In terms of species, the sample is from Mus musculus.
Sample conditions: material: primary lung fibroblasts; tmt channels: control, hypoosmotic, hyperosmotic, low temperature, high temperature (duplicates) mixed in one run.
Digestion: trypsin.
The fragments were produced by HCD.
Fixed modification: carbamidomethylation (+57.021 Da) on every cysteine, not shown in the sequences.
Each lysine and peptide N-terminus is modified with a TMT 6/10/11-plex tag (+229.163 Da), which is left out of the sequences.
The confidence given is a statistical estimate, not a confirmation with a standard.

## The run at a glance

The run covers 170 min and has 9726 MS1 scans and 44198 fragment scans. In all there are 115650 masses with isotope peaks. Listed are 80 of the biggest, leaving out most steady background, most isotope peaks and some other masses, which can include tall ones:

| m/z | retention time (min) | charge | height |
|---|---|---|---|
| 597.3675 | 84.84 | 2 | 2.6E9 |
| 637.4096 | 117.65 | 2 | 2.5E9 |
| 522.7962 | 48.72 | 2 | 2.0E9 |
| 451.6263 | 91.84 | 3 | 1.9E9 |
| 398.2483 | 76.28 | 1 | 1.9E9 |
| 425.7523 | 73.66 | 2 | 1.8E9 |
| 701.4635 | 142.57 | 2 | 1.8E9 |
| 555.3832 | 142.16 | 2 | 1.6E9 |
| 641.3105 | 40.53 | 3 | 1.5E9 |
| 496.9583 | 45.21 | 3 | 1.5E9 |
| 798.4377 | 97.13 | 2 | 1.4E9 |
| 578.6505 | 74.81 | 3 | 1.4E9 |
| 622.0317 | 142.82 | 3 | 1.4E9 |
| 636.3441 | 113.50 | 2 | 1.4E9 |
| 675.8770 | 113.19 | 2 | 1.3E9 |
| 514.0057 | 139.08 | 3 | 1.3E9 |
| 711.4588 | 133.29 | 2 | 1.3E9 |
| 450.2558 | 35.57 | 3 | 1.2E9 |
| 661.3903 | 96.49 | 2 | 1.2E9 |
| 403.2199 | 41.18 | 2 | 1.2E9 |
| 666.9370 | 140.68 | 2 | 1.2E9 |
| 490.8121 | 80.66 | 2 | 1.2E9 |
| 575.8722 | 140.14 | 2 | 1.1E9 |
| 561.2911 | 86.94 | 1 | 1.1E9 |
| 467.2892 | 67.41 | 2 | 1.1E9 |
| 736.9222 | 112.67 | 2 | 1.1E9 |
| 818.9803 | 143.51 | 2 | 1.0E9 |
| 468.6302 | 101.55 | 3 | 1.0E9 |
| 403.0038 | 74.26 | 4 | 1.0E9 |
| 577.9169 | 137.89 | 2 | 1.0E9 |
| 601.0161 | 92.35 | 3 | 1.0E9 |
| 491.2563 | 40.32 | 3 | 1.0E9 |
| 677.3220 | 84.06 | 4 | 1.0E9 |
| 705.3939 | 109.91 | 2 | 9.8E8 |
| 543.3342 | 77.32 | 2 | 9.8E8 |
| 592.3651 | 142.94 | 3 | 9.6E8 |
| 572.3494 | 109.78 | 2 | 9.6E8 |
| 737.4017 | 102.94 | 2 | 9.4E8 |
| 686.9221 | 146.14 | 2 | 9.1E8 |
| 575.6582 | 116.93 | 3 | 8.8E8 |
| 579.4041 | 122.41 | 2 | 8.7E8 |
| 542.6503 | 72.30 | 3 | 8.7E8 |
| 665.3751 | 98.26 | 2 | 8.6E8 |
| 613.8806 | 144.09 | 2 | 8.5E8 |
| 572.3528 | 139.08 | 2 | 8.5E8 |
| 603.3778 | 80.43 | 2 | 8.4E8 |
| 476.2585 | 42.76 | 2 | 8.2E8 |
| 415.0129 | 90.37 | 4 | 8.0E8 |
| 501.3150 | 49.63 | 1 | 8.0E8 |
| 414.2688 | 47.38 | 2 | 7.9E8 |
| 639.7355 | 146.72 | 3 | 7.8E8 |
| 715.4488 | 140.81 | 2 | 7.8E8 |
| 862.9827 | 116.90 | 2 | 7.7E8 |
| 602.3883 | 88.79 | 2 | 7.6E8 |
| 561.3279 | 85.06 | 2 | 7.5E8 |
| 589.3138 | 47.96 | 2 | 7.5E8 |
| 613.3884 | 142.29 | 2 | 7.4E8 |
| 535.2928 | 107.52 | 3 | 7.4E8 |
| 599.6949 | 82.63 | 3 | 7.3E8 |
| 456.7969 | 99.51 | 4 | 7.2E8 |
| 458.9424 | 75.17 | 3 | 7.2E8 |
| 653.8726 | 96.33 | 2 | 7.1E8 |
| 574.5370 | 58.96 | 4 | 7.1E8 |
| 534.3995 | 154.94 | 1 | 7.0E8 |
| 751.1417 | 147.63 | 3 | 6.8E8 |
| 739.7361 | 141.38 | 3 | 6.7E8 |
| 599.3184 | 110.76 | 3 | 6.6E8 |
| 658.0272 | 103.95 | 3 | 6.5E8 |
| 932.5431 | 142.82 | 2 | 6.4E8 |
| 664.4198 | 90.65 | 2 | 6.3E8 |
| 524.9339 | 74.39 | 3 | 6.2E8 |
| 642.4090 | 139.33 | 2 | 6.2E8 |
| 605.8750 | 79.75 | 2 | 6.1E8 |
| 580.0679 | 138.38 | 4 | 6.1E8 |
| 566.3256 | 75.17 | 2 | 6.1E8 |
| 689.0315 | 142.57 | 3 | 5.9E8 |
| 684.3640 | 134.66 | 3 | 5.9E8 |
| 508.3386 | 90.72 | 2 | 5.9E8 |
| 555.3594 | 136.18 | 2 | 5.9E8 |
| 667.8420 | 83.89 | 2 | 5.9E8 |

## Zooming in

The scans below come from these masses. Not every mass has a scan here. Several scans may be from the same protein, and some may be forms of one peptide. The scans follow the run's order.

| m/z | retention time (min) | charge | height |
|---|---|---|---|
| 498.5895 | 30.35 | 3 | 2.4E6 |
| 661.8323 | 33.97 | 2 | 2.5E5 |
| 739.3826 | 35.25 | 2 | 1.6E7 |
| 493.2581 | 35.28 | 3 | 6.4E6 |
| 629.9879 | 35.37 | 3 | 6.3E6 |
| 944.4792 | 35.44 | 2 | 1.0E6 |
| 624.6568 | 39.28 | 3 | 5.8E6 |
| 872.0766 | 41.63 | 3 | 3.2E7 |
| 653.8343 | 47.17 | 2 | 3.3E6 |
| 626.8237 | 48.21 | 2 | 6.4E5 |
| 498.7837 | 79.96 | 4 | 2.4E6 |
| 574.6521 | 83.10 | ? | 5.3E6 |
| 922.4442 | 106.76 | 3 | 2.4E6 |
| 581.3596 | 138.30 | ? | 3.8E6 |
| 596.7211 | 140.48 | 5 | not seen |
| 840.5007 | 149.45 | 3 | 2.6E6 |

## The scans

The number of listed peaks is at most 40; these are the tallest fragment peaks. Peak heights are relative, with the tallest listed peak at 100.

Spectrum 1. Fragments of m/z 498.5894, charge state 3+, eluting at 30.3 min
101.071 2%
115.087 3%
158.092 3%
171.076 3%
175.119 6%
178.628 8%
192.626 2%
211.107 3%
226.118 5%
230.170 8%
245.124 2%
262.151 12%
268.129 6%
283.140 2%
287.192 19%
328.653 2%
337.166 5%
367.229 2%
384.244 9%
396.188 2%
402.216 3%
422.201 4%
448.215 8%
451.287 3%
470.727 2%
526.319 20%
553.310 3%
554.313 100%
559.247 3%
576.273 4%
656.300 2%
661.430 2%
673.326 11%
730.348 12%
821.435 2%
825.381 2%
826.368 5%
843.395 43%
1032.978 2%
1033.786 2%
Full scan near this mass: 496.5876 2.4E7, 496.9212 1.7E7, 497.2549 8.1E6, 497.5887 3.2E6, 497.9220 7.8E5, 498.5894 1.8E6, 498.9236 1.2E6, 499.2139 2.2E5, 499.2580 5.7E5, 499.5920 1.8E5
Peaks accounted for:
- 175.119: y1 +R
- 262.151: y2 +S
- 448.215: y4 +GE
- 576.273: y5 +Q
- 673.326: y6 +P
- 337.166: y6++
- 730.348: y7 +G
- 843.395: y8 +P[+15.9949]
- 422.201: y8++
- 470.727: y9++ +P
- 287.192: b1 +G
- 384.244: b2 +P
- 554.313: b4 +P[+15.9949]G
- 821.435: b7 +PP[+15.9949]G
- 158.092: y1-NH3
- 245.124: y2-NH3
- 559.247: y5-NH3
- 656.300: y6-NH3
- 328.653: y6-NH3++
- 825.381: y8-H2O
- 826.368: y8-NH3
- 526.319: a4
- 171.076: internal P[+15.9949]G
- 211.107: internal PP[+15.9949]
- 226.118: internal PQ
- 268.129: internal PP[+15.9949]G
- 283.140: internal GPQ
- 396.188: internal P[+15.9949]GPQ
- 101.071: imm. Q
- 230.170: intact tag
Possible peptides:
- GPP[+15.9949]GPP[+15.9949]GPQGESR: fair
From: Collagen alpha-1(XII) chain (Col12a1, Q60847), if the peptide is right

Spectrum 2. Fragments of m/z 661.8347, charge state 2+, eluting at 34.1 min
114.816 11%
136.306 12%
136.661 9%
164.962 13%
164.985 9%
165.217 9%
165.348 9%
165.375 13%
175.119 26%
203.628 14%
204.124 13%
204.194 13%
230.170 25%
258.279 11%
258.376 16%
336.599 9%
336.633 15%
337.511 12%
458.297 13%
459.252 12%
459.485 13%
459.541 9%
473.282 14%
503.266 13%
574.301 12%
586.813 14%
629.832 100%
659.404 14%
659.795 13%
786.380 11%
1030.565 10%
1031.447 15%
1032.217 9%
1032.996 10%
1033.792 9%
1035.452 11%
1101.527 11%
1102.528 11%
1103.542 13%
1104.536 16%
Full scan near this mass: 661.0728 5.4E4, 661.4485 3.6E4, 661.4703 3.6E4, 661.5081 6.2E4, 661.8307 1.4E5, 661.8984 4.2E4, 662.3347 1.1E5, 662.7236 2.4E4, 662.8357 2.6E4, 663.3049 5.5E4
Peaks accounted for:
- 175.119: y1 +R
- 473.282: y4 +QGL
- 503.266: b3 +SGE
- 574.301: b4 +A
- 1035.452: b8
- 786.380: b6-CH4SO
- 629.832: prec-CH4SO++
- 230.170: intact tag
Possible peptides:
- SGEAM[+15.9949]EQGLR: good
From: Uracil phosphoribosyltransferase homolog (Uprt, B1AVZ0)

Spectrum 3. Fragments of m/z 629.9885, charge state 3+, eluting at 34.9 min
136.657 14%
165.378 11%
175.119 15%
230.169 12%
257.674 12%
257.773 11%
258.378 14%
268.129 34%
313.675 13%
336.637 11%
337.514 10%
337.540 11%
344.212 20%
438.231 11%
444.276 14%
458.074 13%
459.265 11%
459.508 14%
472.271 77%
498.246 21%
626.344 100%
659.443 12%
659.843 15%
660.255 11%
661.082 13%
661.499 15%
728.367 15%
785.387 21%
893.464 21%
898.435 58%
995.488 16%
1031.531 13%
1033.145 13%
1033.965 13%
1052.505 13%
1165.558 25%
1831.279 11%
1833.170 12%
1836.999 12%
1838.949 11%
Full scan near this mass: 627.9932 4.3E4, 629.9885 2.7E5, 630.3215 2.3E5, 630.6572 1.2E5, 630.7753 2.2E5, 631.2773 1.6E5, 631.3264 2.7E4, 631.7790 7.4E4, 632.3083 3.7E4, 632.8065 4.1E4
Peaks accounted for:
- 175.119: y1 +R
- 728.367: y8
- 785.387: y9 +G
- 898.435: y10 +P[+15.9949]
- 995.488: y11 +P
- 498.246: y11++
- 1052.505: y12 +G
- 1165.558: y13 +P[+15.9949]
- 344.212: b1 +N
- 472.271: b2 +Q
- 626.344: b4 +PG
- 893.464: b7 +PP[+15.9949]G
- 444.276: a2
- 268.129: internal GPP[+15.9949]
- 230.169: intact tag
Possible peptides:
- NQPGPP[+15.9949]GPP[+15.9949]GPP[+15.9949]GSAGAR: fair
- NQPGPP[+15.9949]GPP[+15.9949]GP[+15.9949]PGSAGAR: speculative
The site of the modification is ambiguous.
From: Collagen alpha-1(XII) chain (Col12a1, Q60847), if the peptide is right

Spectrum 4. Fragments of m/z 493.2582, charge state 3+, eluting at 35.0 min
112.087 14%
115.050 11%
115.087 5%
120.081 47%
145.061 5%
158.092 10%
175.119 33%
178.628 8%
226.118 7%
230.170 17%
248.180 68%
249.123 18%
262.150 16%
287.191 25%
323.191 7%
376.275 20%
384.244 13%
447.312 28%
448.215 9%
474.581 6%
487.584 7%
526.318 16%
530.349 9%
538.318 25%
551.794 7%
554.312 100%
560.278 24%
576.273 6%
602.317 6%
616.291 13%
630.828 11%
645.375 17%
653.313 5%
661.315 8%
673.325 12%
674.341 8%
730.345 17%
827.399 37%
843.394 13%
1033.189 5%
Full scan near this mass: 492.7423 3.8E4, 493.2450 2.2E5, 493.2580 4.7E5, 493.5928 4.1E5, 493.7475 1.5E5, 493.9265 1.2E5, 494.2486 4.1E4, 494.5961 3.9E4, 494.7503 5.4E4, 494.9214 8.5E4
Peaks accounted for:
- 175.119: y1 +R
- 262.150: y2 +S
- 448.215: y4 +GE
- 576.273: y5 +Q
- 673.325: y6 +P
- 730.345: y7 +G
- 827.399: y8 +P
- 287.191: b1 +G
- 384.244: b2 +P
- 554.312: b4 +P[+15.9949]G
- 158.092: y1-NH3
- 526.318: a4
- 487.584: prec-NH3+++
- 112.087: imm. R-NH3
- 230.170: intact tag
Possible peptides:
- GPP[+15.9949]GPPGPQGESR: tentative
- GPPGPP[+15.9949]GPQGESR: speculative
The site of the modification is ambiguous.
From: Collagen alpha-1(XII) chain (Col12a1, Q60847), if the peptide is right

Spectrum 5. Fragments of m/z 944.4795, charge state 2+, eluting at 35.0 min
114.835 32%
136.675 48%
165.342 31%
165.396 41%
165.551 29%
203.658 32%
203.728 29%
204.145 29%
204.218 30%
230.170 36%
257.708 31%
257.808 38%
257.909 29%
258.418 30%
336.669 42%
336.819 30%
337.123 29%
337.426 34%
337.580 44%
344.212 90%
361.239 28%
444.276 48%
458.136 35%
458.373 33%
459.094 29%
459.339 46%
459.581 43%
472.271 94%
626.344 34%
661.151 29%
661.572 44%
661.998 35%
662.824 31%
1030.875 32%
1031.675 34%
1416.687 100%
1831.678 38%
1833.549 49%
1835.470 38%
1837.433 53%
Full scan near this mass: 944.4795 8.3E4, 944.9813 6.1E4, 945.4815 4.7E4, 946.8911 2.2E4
Peaks accounted for: -
Possible peptides: unidentified

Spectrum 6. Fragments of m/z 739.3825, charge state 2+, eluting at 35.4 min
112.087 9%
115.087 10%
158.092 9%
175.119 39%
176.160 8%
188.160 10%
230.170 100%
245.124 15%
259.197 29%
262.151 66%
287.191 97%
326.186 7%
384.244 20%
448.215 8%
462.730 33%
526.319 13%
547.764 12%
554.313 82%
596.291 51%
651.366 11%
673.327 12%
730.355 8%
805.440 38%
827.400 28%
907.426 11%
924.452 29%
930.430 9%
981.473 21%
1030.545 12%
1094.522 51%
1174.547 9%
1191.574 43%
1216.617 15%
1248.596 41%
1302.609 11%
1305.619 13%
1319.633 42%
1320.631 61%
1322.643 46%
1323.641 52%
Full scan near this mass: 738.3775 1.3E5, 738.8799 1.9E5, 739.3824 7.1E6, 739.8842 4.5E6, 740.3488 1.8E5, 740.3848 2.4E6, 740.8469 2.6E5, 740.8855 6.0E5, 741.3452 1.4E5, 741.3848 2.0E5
Peaks accounted for:
- 175.119: y1 +R
- 262.151: y2 +S
- 448.215: y4 +GE
- 673.327: y6 +PQ
- 730.355: y7 +G
- 827.400: y8 +P
- 924.452: y9 +P
- 462.730: y9++
- 981.473: y10 +G
- 1094.522: y11 +P[+15.9949]
- 547.764: y11++
- 1191.574: y12 +P
- 596.291: y12++
- 287.191: b1 +G
- 384.244: b2 +P
- 554.313: b4 +P[+15.9949]G
- 651.366: b5 +P
- 805.440: b7 +PG
- 1030.545: b9 +PQ
- 1216.617: b11 +GE
- 158.092: y1-NH3
- 245.124: y2-NH3
- 907.426: y9-NH3
- 1174.547: y12-NH3
- 259.197: a1
- 526.319: a4
- 112.087: imm. R-NH3
- 230.170: intact tag
Possible peptides:
- GPP[+15.9949]GPPGPQGESR: good
From: Collagen alpha-1(XII) chain (Col12a1, Q60847)

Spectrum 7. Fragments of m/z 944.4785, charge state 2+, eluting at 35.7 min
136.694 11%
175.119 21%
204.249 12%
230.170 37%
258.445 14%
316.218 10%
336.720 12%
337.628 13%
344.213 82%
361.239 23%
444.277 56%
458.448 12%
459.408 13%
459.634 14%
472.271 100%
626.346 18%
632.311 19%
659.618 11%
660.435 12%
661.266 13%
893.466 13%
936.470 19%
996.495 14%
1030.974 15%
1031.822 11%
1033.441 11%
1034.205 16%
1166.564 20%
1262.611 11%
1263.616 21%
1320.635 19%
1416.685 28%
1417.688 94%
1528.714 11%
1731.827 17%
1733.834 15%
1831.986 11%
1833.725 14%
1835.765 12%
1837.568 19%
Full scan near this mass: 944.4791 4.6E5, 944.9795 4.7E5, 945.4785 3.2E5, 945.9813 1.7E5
Peaks accounted for:
- 175.119: y1 +R
- 1262.611: y14
- 1416.685: y16 +PG
- 344.213: b1 +N
- 472.271: b2 +Q
- 626.346: b4 +PG
- 893.466: b7 +PP[+15.9949]G
- 316.218: a1
- 444.277: a2
- 230.170: intact tag
Possible peptides:
- NQPGPP[+15.9949]GPP[+15.9949]GPP[+15.9949]GSAGAR: speculative
From: Collagen alpha-1(XII) chain (Col12a1, Q60847), if the peptide is right

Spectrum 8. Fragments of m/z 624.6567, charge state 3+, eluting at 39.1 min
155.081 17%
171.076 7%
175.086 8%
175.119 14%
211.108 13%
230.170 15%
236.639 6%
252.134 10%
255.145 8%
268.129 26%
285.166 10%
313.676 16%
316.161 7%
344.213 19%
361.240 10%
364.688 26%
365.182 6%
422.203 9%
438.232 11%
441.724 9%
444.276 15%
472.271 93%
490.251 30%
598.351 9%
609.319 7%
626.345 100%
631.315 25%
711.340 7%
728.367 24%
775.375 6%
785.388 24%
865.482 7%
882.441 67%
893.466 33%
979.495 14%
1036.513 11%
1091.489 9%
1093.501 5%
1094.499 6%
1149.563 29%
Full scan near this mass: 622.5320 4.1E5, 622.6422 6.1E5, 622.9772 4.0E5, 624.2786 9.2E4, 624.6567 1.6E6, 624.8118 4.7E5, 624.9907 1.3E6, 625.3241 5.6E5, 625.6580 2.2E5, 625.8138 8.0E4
Peaks accounted for:
- 175.119: y1 +R
- 631.315: y7
- 316.161: y7++
- 728.367: y8 +P
- 364.688: y8++
- 785.388: y9 +G
- 882.441: y10 +P
- 441.724: y10++
- 979.495: y11 +P
- 490.251: y11++
- 1036.513: y12 +G
- 1149.563: y13 +P[+15.9949]
- 344.213: b1 +N
- 472.271: b2 +Q
- 626.345: b4 +PG
- 893.466: b7 +PP[+15.9949]G
- 285.166: y3-H2O
- 711.340: y8-NH3
- 609.319: b4-NH3
- 444.276: a2
- 598.351: a4
- 155.081: internal PG
- 171.076: internal P[+15.9949]G
- 211.108: internal PP[+15.9949]
- 252.134: internal PGP
- 268.129: internal GPP[+15.9949]
- 365.182: internal PGPP[+15.9949]
- 422.203: internal PGPP[+15.9949]G
- 230.170: intact tag
Possible peptides:
- NQPGPP[+15.9949]GPPGPP[+15.9949]GSAGAR: fair
From: Collagen alpha-1(XII) chain (Col12a1, Q60847), if the peptide is right

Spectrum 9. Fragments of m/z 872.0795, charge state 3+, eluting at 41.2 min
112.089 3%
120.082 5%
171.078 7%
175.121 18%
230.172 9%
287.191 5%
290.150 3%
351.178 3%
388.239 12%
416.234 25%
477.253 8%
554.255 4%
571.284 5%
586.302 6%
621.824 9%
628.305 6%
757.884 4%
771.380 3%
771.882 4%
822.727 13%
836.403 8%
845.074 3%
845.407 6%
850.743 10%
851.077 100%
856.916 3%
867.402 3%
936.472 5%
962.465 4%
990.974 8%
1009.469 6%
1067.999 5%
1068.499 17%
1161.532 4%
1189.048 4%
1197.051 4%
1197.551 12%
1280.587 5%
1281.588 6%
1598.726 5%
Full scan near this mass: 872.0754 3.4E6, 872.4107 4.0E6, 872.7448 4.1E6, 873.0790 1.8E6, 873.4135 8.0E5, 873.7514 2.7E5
Peaks accounted for:
- 175.121: y1 +R
- 571.284: y5
- 628.305: y6 +G
- 287.191: b1 +G
- 416.234: b2 +E
- 586.302: b4 +P[+15.9949]G
- 477.253: b8++
- 771.380: b14++
- 554.255: y5-NH3
- 1009.469: y10-CH4SO
- 1280.587: y13-CH4SO
- 936.472: b8-NH3
- 388.239: a2
- 850.743: prec-CH4SO+++
- 120.082: imm. F
- 230.172: intact tag
- 771.882: b14++ M+1
- 1281.588: y13-CH4SO M+1
Possible peptides:
- GEP[+15.9949]GPGGRP[+15.9949]GFP[+15.9949]GTP[+15.9949]GM[+15.9949]QGPP[+15.9949]GER: speculative
From: Collagen alpha-1(XII) chain (Col12a1, Q60847), if the peptide is right

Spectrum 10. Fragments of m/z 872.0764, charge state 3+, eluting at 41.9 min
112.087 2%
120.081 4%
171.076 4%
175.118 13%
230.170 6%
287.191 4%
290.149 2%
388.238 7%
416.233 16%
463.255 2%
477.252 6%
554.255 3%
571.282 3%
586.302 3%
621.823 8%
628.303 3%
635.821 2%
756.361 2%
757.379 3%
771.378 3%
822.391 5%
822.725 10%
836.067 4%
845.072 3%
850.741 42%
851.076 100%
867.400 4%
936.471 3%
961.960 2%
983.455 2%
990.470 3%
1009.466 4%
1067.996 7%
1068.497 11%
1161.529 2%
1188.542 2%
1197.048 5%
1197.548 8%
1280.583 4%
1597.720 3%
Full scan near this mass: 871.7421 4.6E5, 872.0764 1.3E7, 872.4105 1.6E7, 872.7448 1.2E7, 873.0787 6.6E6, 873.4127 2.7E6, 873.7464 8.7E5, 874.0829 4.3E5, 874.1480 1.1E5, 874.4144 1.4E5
Peaks accounted for:
- 175.118: y1 +R
- 571.282: y5
- 628.303: y6 +G
- 756.361: y7 +Q
- 287.191: b1 +G
- 416.233: b2 +E
- 586.302: b4 +P[+15.9949]G
- 477.252: b8++
- 635.821: b11++ +P[+15.9949]GF
- 771.378: b14++ +P[+15.9949]GT
- 554.255: y5-NH3
- 1009.466: y10-CH4SO
- 1280.583: y13-CH4SO
- 1597.720: y16-CH4SO
- 936.471: b8-NH3
- 388.238: a2
- 850.741: prec-CH4SO+++
- 112.087: imm. R-NH3
- 120.081: imm. F
- 230.170: intact tag
- 851.076: prec-CH4SO+++ M+1
Possible peptides:
- GEP[+15.9949]GPGGRP[+15.9949]GFP[+15.9949]GTP[+15.9949]GM[+15.9949]QGPP[+15.9949]GER: speculative
From: Collagen alpha-1(XII) chain (Col12a1, Q60847), if the peptide is right

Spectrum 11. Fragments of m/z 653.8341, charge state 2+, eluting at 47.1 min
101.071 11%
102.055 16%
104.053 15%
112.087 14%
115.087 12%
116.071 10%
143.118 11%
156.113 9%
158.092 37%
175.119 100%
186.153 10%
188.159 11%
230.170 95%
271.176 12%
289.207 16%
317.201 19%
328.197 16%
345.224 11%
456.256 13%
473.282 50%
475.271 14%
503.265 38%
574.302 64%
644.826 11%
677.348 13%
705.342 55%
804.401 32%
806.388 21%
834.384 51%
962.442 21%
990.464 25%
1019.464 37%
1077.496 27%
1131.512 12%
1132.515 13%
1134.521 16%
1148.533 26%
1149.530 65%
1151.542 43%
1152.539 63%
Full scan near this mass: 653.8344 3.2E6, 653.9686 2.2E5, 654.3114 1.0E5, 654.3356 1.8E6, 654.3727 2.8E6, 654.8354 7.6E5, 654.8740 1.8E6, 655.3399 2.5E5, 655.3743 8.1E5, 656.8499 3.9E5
Relative to scan 2, the neutral mass is about 16.00 Da lighter. Recurring here: scan 2's b3, b4, y1 and y4. Moved by the same mass: that scan's b8 to 1019.464.
Peaks accounted for:
- 175.119: y1 +R
- 345.224: y3 +GL
- 473.282: y4 +Q
- 804.401: y7 +AME
- 990.464: y9 +GE
- 317.201: b1 +S
- 503.265: b3 +GE
- 574.302: b4 +A
- 705.342: b5 +M
- 834.384: b6 +E
- 962.442: b7 +Q
- 1019.464: b8 +G
- 158.092: y1-NH3
- 271.176: y2-NH3
- 328.197: y3-NH3
- 456.256: y4-NH3
- 289.207: a1
- 475.271: a3
- 677.348: a5
- 806.388: a6
- 644.826: prec-H2O++
- 101.071: imm. Q
- 102.055: imm. E
- 104.053: imm. M
- 112.087: imm. R-NH3
- 230.170: intact tag
Possible peptides:
- SGEAMEQGLR: firm
From: Uracil phosphoribosyltransferase homolog (Uprt, B1AVZ0)

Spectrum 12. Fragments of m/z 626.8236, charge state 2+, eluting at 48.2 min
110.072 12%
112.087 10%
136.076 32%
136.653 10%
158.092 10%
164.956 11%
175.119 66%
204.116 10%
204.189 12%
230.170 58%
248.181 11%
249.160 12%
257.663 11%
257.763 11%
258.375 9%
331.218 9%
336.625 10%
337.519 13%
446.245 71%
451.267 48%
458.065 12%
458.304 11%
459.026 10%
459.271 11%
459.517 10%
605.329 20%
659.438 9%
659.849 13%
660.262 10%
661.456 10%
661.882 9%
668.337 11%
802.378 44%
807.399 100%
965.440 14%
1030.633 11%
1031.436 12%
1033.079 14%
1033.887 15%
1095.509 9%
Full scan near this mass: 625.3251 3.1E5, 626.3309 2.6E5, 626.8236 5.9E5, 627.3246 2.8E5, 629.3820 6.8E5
Peaks accounted for:
- 175.119: y1 +R
- 451.267: y3 +YI
- 807.399: y7
- 331.218: b1 +T
- 446.245: b2 +D
- 802.378: b6
- 965.440: b7 +Y
- 158.092: y1-NH3
- 112.087: imm. R-NH3
- 136.076: imm. Y
- 230.170: intact tag
Possible peptides:
- TDPSGDYIR: good
From: Cryptochrome-2 (Cry2, Q9R194)

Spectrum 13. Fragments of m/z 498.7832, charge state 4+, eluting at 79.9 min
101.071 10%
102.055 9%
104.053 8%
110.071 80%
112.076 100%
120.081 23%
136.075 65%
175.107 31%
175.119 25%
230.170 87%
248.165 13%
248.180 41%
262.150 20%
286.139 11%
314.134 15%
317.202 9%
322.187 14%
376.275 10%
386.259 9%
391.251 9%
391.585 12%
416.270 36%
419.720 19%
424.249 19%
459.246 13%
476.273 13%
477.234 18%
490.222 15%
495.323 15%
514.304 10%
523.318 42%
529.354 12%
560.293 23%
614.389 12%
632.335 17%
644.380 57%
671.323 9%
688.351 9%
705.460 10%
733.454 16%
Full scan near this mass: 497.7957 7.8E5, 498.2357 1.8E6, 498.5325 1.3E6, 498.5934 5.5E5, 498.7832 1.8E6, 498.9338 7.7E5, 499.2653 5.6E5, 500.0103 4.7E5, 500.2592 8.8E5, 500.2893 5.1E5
Peaks accounted for: -
Possible peptides: no peptide assigned

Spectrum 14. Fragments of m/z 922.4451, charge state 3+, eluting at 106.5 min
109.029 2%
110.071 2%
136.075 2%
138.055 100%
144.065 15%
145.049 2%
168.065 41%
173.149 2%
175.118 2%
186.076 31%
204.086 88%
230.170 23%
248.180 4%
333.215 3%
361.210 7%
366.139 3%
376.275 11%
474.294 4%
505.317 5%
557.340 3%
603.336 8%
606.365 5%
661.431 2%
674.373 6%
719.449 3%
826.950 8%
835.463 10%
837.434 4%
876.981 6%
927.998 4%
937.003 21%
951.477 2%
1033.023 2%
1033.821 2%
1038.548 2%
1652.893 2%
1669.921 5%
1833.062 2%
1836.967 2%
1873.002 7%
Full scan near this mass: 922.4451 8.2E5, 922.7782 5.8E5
Peaks accounted for:
- 376.275: y1 +K
- 505.317: y2 +E
- 606.365: y3 +T
- 719.449: y4 +L
- 361.210: b1 +M
- 474.294: b2 +L
- 603.336: b3 +E
- 674.373: b4 +A
- 837.434: b5 +Y
- 951.477: b6 +N
- 333.215: a1
- 138.055: HexNAc fragment oxonium
- 144.065: HexNAc fragment oxonium
- 168.065: HexNAc-2H2O oxonium
- 186.076: HexNAc-H2O oxonium
- 204.086: HexNAc oxonium
- 366.139: HexHexNAc oxonium
- 835.463: Y0++
- 937.003: Y1++
- 1038.548: Y2++
- 1669.921: Y0
- 1873.002: Y1
- 136.075: imm. Y
- 230.170: intact tag
Possible peptides:
- MLEAYN[+1095.3966]LTEK: good
From: Collagen alpha-1(XII) chain (Col12a1, Q60847)

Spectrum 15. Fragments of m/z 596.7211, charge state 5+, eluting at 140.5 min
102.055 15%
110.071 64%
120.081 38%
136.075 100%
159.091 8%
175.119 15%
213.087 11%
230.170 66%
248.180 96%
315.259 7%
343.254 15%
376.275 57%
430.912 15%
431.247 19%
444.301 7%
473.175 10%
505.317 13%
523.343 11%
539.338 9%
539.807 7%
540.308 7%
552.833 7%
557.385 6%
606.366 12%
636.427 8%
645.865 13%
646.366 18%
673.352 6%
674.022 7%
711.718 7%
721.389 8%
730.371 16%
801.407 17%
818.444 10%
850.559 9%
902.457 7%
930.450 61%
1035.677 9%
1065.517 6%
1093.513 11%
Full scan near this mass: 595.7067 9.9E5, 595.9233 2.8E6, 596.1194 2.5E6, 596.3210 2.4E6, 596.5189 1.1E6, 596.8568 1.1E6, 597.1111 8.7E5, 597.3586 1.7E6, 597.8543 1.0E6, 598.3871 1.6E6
Peaks accounted for: -
Possible peptides: unassigned

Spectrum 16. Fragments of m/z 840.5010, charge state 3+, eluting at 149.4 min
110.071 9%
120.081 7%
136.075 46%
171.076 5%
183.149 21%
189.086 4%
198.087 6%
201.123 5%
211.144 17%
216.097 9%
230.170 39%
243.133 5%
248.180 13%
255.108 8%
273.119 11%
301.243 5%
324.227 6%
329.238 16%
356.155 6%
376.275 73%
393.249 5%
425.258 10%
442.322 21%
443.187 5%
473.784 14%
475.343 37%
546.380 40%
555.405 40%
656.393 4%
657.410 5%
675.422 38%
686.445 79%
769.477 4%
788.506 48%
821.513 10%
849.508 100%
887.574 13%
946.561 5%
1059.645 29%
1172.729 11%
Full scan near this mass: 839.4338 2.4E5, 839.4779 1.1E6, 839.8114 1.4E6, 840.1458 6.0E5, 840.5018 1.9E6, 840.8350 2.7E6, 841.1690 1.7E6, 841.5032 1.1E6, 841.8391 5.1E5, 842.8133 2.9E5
Peaks accounted for:
- 376.275: y1 +K
- 475.343: y2 +V
- 546.380: y3 +A
- 675.422: y4 +E
- 788.506: y5 +I
- 887.574: y6 +V
- 329.238: b1 +V
- 442.322: b2 +L
- 555.405: b3 +L
- 686.445: b4 +M
- 849.508: b5 +Y
- 946.561: b6 +P
- 1059.645: b7 +I
- 1172.729: b8 +L
- 657.410: y4-H2O
- 301.243: a1
- 821.513: a5
- 171.076: internal ST-H2O
- 183.149: internal PI-CO
- 189.086: internal ST
- 198.087: internal NT-H2O
- 201.123: internal LS
- 211.144: internal PI
- 216.097: internal NT
- 243.133: internal IE
- 255.108: internal TGN-H2O
- 273.119: internal TGN
- 324.227: internal PIL
- 136.075: imm. Y
- 230.170: intact tag
Possible peptides:
- VLLMYPILSTGNTVIEAVK: firm
From: Uracil phosphoribosyltransferase homolog (Uprt, B1AVZ0)

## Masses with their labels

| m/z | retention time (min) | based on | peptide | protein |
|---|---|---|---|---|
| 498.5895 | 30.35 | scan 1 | GPP[+15.9949]GPP[+15.9949]GPQGESR (uncertain) | Col12a1, if the peptide is right |
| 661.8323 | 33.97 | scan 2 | SGEAM[+15.9949]EQGLR | Uprt |
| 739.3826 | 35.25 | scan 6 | GPP[+15.9949]GPPGPQGESR | Col12a1 |
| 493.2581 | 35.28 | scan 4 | GPP[+15.9949]GPPGPQGESR (uncertain) | Col12a1, if the peptide is right |
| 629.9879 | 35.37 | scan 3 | NQPGPP[+15.9949]GPP[+15.9949]GPP[+15.9949]GSAGAR (uncertain) | Col12a1, if the peptide is right |
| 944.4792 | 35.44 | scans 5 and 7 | NQPGPP[+15.9949]GPP[+15.9949]GPP[+15.9949]GSAGAR (only a guess) | Col12a1, if the peptide is right |
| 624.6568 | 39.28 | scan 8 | NQPGPP[+15.9949]GPPGPP[+15.9949]GSAGAR (uncertain) | Col12a1, if the peptide is right |
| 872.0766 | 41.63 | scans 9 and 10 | GEP[+15.9949]GPGGRP[+15.9949]GFP[+15.9949]GTP[+15.9949]GM[+15.9949]QGPP[+15.9949]GER (only a guess) | Col12a1, if the peptide is right |
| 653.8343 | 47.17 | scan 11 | SGEAMEQGLR | Uprt |
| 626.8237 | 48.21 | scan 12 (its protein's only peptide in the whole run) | TDPSGDYIR | Cry2 (rests on one peptide) |
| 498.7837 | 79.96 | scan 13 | unknown | - |
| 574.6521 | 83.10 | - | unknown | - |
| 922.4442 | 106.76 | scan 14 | MLEAYN[+1095.3966]LTEK | Col12a1 |
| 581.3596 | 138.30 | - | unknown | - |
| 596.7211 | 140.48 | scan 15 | unknown | - |
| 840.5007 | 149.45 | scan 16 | VLLMYPILSTGNTVIEAVK | Uprt |

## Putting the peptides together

- Scans 2, 11 and 16: 2 peptides of Uracil phosphoribosyltransferase homolog (Uprt, B1AVZ0). These scans cover residues 188-197 and 235-253 of its 310 residues.
- Scans 6 and 14: 2 peptides of Collagen alpha-1(XII) chain (Col12a1, Q60847). These scans cover residues 2525-2534 and 3000-3012 of its 3120 residues. Scans 1, 3, 4, 7, 8, 9 and 10 may belong here too.